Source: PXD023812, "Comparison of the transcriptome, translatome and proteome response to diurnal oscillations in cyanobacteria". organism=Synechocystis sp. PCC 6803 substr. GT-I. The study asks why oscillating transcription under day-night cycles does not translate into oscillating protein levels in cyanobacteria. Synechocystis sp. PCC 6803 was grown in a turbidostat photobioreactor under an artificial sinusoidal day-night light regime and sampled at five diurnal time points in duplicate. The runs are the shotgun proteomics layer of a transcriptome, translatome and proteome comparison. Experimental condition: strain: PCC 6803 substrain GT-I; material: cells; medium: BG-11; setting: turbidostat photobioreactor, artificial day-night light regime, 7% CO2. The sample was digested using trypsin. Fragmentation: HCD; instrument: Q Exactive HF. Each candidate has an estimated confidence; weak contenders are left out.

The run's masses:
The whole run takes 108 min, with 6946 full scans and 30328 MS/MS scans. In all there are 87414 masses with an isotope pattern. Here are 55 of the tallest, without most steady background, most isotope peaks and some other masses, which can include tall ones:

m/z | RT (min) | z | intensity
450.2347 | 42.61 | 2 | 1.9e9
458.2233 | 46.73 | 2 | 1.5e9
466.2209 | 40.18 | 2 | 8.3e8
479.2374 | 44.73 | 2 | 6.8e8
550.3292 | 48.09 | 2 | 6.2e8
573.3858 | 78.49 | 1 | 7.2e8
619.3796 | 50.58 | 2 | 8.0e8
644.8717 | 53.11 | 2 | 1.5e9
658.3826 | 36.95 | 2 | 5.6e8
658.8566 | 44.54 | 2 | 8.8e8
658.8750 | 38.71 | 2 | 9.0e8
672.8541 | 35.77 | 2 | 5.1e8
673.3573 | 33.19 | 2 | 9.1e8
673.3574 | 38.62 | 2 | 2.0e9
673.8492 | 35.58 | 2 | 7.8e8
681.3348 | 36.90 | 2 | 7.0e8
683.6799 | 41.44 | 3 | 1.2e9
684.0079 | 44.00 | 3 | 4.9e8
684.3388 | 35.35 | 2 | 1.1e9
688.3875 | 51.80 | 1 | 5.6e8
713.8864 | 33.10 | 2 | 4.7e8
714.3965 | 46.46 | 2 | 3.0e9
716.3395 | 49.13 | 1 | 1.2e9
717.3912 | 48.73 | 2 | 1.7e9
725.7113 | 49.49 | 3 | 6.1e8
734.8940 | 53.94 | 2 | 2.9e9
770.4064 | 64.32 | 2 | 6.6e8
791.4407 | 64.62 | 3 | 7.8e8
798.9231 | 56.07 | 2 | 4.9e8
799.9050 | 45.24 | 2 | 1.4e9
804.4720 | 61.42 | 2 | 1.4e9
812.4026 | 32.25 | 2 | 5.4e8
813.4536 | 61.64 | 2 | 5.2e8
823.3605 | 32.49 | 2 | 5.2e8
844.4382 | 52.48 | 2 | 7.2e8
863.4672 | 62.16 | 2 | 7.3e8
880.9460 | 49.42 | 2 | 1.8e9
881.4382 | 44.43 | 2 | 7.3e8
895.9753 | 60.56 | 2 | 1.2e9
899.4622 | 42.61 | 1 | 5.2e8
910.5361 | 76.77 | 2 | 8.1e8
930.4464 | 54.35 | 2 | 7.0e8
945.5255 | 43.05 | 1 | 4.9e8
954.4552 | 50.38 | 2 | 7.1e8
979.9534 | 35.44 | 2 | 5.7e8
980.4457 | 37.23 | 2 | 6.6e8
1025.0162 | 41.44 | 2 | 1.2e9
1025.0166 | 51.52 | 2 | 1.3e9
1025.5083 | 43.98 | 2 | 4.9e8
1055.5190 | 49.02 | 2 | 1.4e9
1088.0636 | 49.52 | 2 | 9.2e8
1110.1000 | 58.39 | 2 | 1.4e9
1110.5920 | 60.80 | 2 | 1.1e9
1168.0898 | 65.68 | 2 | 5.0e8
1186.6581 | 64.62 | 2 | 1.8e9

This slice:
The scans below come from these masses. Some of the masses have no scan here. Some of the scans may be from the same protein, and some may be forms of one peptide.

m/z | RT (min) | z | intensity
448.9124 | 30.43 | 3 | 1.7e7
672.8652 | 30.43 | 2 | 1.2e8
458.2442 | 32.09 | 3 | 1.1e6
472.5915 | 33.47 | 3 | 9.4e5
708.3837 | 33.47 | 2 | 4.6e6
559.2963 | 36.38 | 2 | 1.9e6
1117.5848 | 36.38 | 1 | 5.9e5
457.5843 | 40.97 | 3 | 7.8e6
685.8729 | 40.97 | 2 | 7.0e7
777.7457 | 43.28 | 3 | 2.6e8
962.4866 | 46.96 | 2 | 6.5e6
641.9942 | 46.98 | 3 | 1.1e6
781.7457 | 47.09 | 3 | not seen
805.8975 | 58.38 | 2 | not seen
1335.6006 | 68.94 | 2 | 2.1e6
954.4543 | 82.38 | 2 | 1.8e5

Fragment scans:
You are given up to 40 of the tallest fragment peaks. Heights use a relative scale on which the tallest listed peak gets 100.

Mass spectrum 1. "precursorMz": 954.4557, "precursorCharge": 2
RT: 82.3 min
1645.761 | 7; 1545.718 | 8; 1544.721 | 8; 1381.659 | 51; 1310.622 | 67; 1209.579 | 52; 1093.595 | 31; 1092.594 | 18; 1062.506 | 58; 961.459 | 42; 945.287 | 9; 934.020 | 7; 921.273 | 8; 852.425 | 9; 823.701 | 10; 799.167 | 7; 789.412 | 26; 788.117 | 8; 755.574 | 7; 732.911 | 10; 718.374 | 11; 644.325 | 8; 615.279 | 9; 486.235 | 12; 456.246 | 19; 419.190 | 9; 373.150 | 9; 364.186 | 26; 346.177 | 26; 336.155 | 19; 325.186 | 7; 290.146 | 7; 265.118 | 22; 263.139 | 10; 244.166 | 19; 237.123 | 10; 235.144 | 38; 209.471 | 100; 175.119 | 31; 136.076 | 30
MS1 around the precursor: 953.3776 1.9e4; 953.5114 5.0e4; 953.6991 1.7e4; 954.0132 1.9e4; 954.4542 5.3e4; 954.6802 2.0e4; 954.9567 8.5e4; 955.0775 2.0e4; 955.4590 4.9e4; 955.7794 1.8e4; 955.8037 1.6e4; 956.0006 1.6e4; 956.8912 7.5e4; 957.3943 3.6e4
Ion assignments: 175.119 [y1]; 290.146 [y2]; 419.190 [y3]; 718.374 [y6]; 789.412 [y7]; 961.459 [y9]; 1062.506 [y10]; 1209.579 [y11]; 1310.622 [y12]; 1381.659 [y13]; 1544.721 [y14]; 1645.761 [y15]; 263.139 [b2]; 364.186 [b3]; 346.177 [b3-H2O]; 235.144 [a2]; 237.123 [internal TY-CO]; 265.118 [internal TY]; 336.155 [internal TYA]; 136.076 [immonium Y]; 1545.718 [y14 M+1]
Peptide candidates: {"YVTYATFTGDASVLEDR": "almost certain, 99%"}

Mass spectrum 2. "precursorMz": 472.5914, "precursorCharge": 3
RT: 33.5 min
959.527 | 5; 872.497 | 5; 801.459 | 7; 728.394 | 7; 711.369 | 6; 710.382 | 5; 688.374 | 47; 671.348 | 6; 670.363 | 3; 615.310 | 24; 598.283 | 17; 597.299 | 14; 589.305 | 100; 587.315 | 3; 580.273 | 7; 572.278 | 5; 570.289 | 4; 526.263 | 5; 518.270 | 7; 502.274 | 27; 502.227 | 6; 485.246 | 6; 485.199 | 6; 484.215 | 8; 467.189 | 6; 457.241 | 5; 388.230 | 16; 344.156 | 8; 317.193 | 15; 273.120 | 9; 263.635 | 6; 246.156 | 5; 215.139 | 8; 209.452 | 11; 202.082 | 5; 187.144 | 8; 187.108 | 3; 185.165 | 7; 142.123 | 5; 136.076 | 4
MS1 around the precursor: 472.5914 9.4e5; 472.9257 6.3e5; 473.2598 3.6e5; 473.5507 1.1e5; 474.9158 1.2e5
Ion assignments: 246.156 [y2]; 317.193 [y3]; 388.230 [y4]; 502.274 [y5]; 589.305 [y6]; 688.374 [y7]; 801.459 [y8]; 872.497 [y9]; 959.527 [y10]; 215.139 [b2]; 457.241 [b5]; 615.310 [b7]; 728.394 [b8]; 485.246 [y5-NH3]; 572.278 [y6-NH3]; 670.363 [y7-H2O]; 671.348 [y7-NH3]; 526.263 [b6-H2O]; 597.299 [b7-H2O]; 598.283 [b7-NH3]; 710.382 [b8-H2O]; 711.369 [b8-NH3]; 187.144 [a2]; 587.315 [a7]; 187.108 [internal VS]; 202.082 [internal SN]; 273.120 [internal TGN]; 344.156 [internal TGNA]
Peptide candidates: {"ITGNASAIVSNAARA": "almost certain, 99%"}

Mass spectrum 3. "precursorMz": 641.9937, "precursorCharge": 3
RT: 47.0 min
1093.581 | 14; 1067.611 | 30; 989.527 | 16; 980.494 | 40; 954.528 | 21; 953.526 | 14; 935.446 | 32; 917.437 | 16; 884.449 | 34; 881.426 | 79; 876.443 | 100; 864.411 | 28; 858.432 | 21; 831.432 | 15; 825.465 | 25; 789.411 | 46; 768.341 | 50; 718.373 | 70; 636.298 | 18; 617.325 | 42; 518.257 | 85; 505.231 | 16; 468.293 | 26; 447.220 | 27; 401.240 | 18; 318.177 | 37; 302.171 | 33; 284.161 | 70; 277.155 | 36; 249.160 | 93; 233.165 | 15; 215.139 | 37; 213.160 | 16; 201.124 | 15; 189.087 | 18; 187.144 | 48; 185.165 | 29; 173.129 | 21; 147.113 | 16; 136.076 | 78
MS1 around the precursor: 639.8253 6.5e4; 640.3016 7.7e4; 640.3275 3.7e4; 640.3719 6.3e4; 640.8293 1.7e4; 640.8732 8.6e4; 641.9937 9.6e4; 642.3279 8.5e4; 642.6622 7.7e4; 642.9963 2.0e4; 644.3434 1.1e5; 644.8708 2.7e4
Ion assignments: 147.113 [y1]; 318.177 [y3]; 447.220 [y4]; 518.257 [y5]; 617.325 [y6]; 718.373 [y7]; 789.411 [y8]; 876.443 [y9]; 989.527 [y10]; 277.155 [b2]; 636.298 [b6]; 864.411 [b8]; 935.446 [b9]; 858.432 [y9-H2O]; 917.437 [b9-H2O]; 249.160 [a2]; 173.129 [internal LS-CO]; 201.124 [internal LS]; 136.076 [immonium Y]
Peptide candidates: {"YLSGSQLDALSATVAEGNK": "almost certain, 99%"}

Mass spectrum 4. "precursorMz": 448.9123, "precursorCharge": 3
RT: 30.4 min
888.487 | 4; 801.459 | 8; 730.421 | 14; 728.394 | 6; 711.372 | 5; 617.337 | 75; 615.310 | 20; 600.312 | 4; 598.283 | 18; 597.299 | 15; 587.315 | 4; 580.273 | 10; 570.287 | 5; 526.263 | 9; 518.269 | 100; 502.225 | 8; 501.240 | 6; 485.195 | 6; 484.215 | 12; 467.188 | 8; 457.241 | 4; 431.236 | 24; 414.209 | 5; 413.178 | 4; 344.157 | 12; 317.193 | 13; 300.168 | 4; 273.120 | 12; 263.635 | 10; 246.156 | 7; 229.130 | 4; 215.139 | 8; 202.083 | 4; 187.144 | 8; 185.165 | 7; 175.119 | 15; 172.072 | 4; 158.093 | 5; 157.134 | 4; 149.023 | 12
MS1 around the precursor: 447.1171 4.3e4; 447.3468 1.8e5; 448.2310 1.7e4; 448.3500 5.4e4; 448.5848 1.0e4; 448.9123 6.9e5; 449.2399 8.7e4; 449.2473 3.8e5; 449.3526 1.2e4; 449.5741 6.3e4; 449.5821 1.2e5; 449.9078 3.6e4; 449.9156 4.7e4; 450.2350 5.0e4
Relative to scan 2, this peptide measures about 71.04 Da lighter. Shared peaks include scan 2's b2, b5, b7 and b8. Moved by the same mass: that scan's y2 to 175.119 (y1 here), y3 to 246.156 (y2 here), y4 to 317.193 (y3 here), y5 to 431.236 (y4 here), y6 to 518.269 (y5 here).
Ion assignments: 175.119 [y1]; 246.156 [y2]; 317.193 [y3]; 431.236 [y4]; 518.269 [y5]; 617.337 [y6]; 730.421 [y7]; 801.459 [y8]; 888.487 [y9]; 215.139 [b2]; 457.241 [b5]; 615.310 [b7]; 728.394 [b8]; 158.093 [y1-NH3]; 229.130 [y2-NH3]; 300.168 [y3-NH3]; 414.209 [y4-NH3]; 501.240 [y5-NH3]; 600.312 [y6-NH3]; 526.263 [b6-H2O]; 597.299 [b7-H2O]; 598.283 [b7-NH3]; 711.372 [b8-NH3]; 187.144 [a2]; 587.315 [a7]; 172.072 [internal GN]; 202.083 [internal SN]; 273.120 [internal TGN]; 344.157 [internal TGNA]
Peptide candidates: {"ITGNASAIVSNAAR": "almost certain, 99%"}

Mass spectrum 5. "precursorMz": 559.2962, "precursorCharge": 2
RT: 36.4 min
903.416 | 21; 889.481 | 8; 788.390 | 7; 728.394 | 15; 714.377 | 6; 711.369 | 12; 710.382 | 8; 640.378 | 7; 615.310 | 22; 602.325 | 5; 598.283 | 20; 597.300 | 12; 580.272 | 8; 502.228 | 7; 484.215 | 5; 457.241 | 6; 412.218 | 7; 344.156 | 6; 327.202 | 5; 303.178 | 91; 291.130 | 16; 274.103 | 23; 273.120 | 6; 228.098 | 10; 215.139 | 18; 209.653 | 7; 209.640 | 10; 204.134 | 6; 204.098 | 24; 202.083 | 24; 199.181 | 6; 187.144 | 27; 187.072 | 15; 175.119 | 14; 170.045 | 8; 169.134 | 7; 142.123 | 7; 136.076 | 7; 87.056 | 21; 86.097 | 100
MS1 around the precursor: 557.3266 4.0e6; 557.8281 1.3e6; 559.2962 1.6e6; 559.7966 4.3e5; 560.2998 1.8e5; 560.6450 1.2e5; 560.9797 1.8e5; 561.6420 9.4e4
Against scan 4, the neutral mass is about 227.14 Da lighter. Shared peaks include that scan's b2, b5, b7 and b8. Shifted by that mass: that scan's y4 to 204.098 (y2 here), y5 to 291.130 (y3 here).
Ion assignments: 204.098 [y2]; 291.130 [y3]; 215.139 [b2]; 457.241 [b5]; 615.310 [b7]; 728.394 [b8]; 187.072 [y2-NH3]; 273.120 [y3-H2O]; 274.103 [y3-NH3]; 714.377 [y8-H2O]; 597.300 [b7-H2O]; 598.283 [b7-NH3]; 710.382 [b8-H2O]; 711.369 [b8-NH3]; 187.144 [a2]; 202.083 [internal SN]; 344.156 [internal TGNA]; 86.097 [immonium L/I]; 87.056 [immonium N]
Peptide candidates: {"ITGNASAIVSNA": "almost certain, 99%"}

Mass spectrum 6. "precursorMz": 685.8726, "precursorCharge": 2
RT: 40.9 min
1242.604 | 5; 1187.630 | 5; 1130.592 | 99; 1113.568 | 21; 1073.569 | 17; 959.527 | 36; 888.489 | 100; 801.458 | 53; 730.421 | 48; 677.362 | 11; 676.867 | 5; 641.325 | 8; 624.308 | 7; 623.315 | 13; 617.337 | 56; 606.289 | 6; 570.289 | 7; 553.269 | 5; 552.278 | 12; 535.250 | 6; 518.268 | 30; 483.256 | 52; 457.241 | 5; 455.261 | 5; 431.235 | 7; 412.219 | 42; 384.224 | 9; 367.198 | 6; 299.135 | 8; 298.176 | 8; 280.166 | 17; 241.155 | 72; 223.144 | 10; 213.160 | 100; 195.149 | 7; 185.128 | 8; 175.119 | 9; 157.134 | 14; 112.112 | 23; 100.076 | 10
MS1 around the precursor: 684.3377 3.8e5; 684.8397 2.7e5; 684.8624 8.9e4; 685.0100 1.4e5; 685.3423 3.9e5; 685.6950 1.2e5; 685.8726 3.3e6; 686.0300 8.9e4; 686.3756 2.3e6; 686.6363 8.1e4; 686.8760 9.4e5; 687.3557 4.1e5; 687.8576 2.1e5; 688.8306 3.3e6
Relative to scan 4, the neutral mass is about 26.02 Da heavier. The peaks in common include that scan's y1, y4, y5, y6, y7, y8 and y9. Moved by the same mass: scan 4's b2 to 241.155, b5 to 483.256, b7 to 641.325.
Ion assignments: 175.119 [y1]; 431.235 [y4]; 518.268 [y5]; 617.337 [y6]; 730.421 [y7]; 801.458 [y8]; 888.489 [y9]; 959.527 [y10]; 1073.569 [y11]; 1130.592 [y12]; 241.155 [b2]; 298.176 [b3]; 412.219 [b4]; 483.256 [b5]; 570.289 [b6]; 641.325 [b7]; 1113.568 [y12-NH3]; 223.144 [b2-H2O]; 280.166 [b3-H2O]; 552.278 [b6-H2O]; 623.315 [b7-H2O]; 112.112 [a1]; 213.160 [a2]; 384.224 [a4]; 455.261 [a5]; 676.867 [parent-H2O^2]; 677.362 [parent-NH3^2]; 157.134 [internal AI-CO]; 185.128 [internal AI]
Peptide candidates: {"[Delta:H(2)C(2)]-ITGNASAIVSNAAR": "highly likely, 90%"}

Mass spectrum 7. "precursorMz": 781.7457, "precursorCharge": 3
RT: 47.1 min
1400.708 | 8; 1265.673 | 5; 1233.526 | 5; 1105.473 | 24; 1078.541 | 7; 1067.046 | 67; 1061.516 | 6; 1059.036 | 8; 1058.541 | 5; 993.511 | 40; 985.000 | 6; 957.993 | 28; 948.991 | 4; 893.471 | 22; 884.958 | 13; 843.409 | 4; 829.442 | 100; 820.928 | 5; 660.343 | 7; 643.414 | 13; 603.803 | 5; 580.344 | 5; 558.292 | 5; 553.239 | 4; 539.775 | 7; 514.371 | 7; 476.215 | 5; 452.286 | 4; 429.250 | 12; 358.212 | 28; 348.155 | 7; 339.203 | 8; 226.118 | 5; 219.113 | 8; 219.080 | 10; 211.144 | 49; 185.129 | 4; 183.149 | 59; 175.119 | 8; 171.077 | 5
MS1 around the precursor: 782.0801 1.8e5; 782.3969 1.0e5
Ion assignments: 175.119 [y1]; 1078.541 [y10]; 539.775 [y10^2]; 603.803 [y11^2]; 660.343 [y12^2]; 829.442 [y15^2]; 893.471 [y16^2]; 957.993 [y17^2]; 993.511 [y18^2]; 1067.046 [y19^2]; 211.144 [b2]; 358.212 [b3]; 429.250 [b4]; 558.292 [b5]; 1061.516 [y10-NH3]; 820.928 [y15-NH3^2]; 884.958 [y16-NH3^2]; 948.991 [y17-H2O^2]; 985.000 [y18-NH3^2]; 1058.541 [y19-NH3^2]; 183.149 [a2]; 219.113 [internal FA]; 226.118 [internal QP]; 339.203 [internal PQL]; 348.155 [internal FAE]; 452.286 [internal PQLI]; 476.215 [internal FAEQ]; 580.344 [internal PQLIQ]; 1059.036 [y19-NH3^2 M+1]
Peptide candidates: {"[Delta:H(2)C(2)]-ALFAEQPQLIQPGGNAYTSRR": "less likely, 35%"}

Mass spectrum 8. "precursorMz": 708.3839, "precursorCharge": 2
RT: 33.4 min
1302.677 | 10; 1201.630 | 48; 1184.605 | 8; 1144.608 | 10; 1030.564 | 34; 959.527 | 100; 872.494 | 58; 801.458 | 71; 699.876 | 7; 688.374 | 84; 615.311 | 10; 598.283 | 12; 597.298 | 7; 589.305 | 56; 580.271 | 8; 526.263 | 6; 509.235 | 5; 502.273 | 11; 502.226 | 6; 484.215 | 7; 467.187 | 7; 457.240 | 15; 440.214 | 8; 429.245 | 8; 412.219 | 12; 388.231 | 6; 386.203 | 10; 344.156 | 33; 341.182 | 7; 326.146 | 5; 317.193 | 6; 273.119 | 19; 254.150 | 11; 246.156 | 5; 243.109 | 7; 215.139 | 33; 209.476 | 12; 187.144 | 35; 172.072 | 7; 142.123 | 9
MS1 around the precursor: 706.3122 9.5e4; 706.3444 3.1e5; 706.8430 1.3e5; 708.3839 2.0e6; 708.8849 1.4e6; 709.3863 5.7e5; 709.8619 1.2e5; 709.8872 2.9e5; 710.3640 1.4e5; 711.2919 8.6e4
The same neutral mass as scan 2, at another charge and at about the same time. The peaks in common include that scan's y3, y4, y5, y6, y7, y8, y9 and y10.
Ion assignments: 246.156 [y2]; 317.193 [y3]; 388.231 [y4]; 502.273 [y5]; 589.305 [y6]; 688.374 [y7]; 801.458 [y8]; 872.494 [y9]; 959.527 [y10]; 1030.564 [y11]; 1144.608 [y12]; 1201.630 [y13]; 1302.677 [y14]; 215.139 [b2]; 386.203 [b4]; 457.240 [b5]; 615.311 [b7]; 1184.605 [y13-NH3]; 254.150 [b3-H2O]; 440.214 [b5-NH3]; 526.263 [b6-H2O]; 597.298 [b7-H2O]; 598.283 [b7-NH3]; 187.144 [a2]; 429.245 [a5]; 699.876 [parent-NH3^2]; 172.072 [internal GN]; 243.109 [internal GNA]; 273.119 [internal TGN]; 344.156 [internal TGNA]
Peptide candidates: {"ITGNASAIVSNAARA": "almost certain, 99%"}

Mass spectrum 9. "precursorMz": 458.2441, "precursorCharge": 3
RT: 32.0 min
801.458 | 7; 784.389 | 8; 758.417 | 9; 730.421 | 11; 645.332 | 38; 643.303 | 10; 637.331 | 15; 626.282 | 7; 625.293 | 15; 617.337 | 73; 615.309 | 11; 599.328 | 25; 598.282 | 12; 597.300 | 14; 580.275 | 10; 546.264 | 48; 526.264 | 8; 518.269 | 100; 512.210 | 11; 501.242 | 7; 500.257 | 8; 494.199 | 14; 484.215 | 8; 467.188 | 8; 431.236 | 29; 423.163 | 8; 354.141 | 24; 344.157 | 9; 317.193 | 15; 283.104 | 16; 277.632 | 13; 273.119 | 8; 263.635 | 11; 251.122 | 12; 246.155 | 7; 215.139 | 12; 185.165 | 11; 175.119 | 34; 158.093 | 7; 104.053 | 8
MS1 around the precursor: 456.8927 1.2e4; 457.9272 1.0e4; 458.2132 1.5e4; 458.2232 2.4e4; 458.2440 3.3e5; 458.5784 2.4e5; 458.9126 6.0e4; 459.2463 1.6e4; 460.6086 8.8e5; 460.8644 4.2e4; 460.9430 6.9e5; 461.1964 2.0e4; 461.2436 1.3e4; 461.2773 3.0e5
Relative to scan 4, the neutral mass is about 28.00 Da heavier. Recurring here: scan 4's y1, y2, y3, y4, y5, y6, y7 and y8. Shifted by that mass: scan 4's b7 to 643.303.
Ion assignments: 175.119 [y1]; 246.155 [y2]; 317.193 [y3]; 431.236 [y4]; 518.269 [y5]; 617.337 [y6]; 730.421 [y7]; 801.458 [y8]; 215.139 [b2]; 643.303 [b7]; 158.093 [y1-NH3]; 500.257 [y5-H2O]; 501.242 [y5-NH3]; 251.122 [y5-NH3^2]; 599.328 [y6-H2O]; 625.293 [b7-H2O]; 626.282 [b7-NH3]; 615.309 [a7]; 273.119 [internal TGN]; 344.157 [internal TGNA]
Peptide candidates: {"ITGNAS[Formyl]AIVSNAAR": "more likely than not, 70%", "[Formyl]-ITGNASAIVSNAAR": "less likely, 5%"}

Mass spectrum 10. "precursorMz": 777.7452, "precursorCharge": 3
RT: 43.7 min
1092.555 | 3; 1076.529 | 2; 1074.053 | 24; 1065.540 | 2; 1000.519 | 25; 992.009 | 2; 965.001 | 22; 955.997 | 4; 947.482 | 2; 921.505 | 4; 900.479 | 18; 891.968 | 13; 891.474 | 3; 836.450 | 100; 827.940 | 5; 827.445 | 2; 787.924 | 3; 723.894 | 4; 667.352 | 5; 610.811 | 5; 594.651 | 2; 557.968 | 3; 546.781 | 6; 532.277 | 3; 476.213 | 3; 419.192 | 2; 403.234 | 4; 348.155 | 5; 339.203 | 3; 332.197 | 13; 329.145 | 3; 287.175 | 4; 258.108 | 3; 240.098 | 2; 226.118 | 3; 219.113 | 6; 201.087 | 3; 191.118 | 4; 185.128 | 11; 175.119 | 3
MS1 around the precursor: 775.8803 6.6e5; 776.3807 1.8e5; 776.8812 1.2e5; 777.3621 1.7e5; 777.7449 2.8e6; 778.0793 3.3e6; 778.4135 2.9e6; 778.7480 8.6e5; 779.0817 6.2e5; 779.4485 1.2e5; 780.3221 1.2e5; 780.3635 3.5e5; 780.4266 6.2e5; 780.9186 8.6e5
Ion assignments: 175.119 [y1]; 1092.555 [y10]; 546.781 [y10^2]; 610.811 [y11^2]; 667.352 [y12^2]; 723.894 [y13^2]; 787.924 [y14^2]; 836.450 [y15^2]; 900.479 [y16^2]; 965.001 [y17^2]; 1000.519 [y18^2]; 1074.053 [y19^2]; 185.128 [b2]; 332.197 [b3]; 403.234 [b4]; 532.277 [b5]; 827.445 [y15-H2O^2]; 827.940 [y15-NH3^2]; 891.474 [y16-H2O^2]; 891.968 [y16-NH3^2]; 955.997 [y17-H2O^2]; 992.009 [y18-NH3^2]; 1065.540 [y19-NH3^2]; 191.118 [internal FA-CO]; 201.087 [internal AE]; 219.113 [internal FA]; 226.118 [internal QP]; 240.098 [internal EQ-H2O]; 258.108 [internal EQ]; 329.145 [internal AEQ]; 339.203 [internal PQL]; 348.155 [internal FAE]; 476.213 [internal FAEQ]
Peptide candidates: {"ALFAEQPQLIQPGGNAYTSR[Methyl]R": "more likely than not, 75%"}

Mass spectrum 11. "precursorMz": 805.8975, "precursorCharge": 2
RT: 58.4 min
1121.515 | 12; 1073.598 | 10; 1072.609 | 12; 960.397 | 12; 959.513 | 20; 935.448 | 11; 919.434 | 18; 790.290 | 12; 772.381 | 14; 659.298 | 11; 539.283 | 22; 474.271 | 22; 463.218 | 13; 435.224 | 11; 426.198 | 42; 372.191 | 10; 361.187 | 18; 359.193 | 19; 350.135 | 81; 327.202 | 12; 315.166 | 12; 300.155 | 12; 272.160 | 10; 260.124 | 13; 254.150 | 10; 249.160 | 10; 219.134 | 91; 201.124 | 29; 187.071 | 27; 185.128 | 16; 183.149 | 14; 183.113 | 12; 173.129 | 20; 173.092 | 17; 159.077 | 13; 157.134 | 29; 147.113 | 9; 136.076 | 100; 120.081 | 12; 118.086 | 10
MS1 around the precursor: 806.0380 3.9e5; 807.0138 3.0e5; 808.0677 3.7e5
Ion assignments: 118.086 [y1]; 219.134 [y2]; 187.071 [b2]; 350.135 [b3]; 463.218 [b4]; 935.448 [b9]; 1121.515 [b11]; 201.124 [y2-H2O]; 272.160 [y3-H2O]; 359.193 [y4-H2O]; 159.077 [a2]; 435.224 [a4]; 157.134 [internal AL-CO]; 173.092 [internal AT]; 185.128 [internal AL]; 260.124 [internal SAT]; 300.155 [internal LDA]; 136.076 [immonium Y]
Peptide candidates: {"GEYLSGSQLDALSATV": "highly likely, 90%"}

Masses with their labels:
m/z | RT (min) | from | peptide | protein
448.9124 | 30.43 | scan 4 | ITGNASAIVSNAAR | cpcB
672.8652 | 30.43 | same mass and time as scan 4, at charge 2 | ITGNASAIVSNAAR | cpcB
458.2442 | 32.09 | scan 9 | ITGNAS[Formyl]AIVSNAAR (uncertain) | cpcB, if the peptide is right
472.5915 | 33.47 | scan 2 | ITGNASAIVSNAARA | cpcB
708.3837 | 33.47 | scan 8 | ITGNASAIVSNAARA | cpcB
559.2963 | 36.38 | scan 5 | ITGNASAIVSNA | cpcB
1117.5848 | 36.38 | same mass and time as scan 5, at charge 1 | ITGNASAIVSNA | cpcB
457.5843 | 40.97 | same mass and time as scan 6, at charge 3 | [Delta:H(2)C(2)]-ITGNASAIVSNAAR | cpcB
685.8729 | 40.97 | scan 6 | [Delta:H(2)C(2)]-ITGNASAIVSNAAR | cpcB
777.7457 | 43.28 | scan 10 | ALFAEQPQLIQPGGNAYTSR[Methyl]R (uncertain) | cpcB, if the peptide is right
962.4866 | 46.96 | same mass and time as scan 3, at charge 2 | YLSGSQLDALSATVAEGNK | cpcB
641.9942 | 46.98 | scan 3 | YLSGSQLDALSATVAEGNK | cpcB
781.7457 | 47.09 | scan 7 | [Delta:H(2)C(2)]-ALFAEQPQLIQPGGNAYTSRR (only a guess) | cpcB, if the peptide is right
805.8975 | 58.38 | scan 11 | GEYLSGSQLDALSATV | cpcB
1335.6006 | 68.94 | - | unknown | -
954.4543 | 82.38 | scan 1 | YVTYATFTGDASVLEDR | cpcB

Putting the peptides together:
- Scans 1, 2, 3, 4, 5, 6, 8 and 11: 6 peptides of C-phycocyanin beta subunit (cpcB, Q54714). These scans cover residues 16-36, 44-58 and 92-108 of its 172 residues. Scans 7, 9 and 10 may belong here too.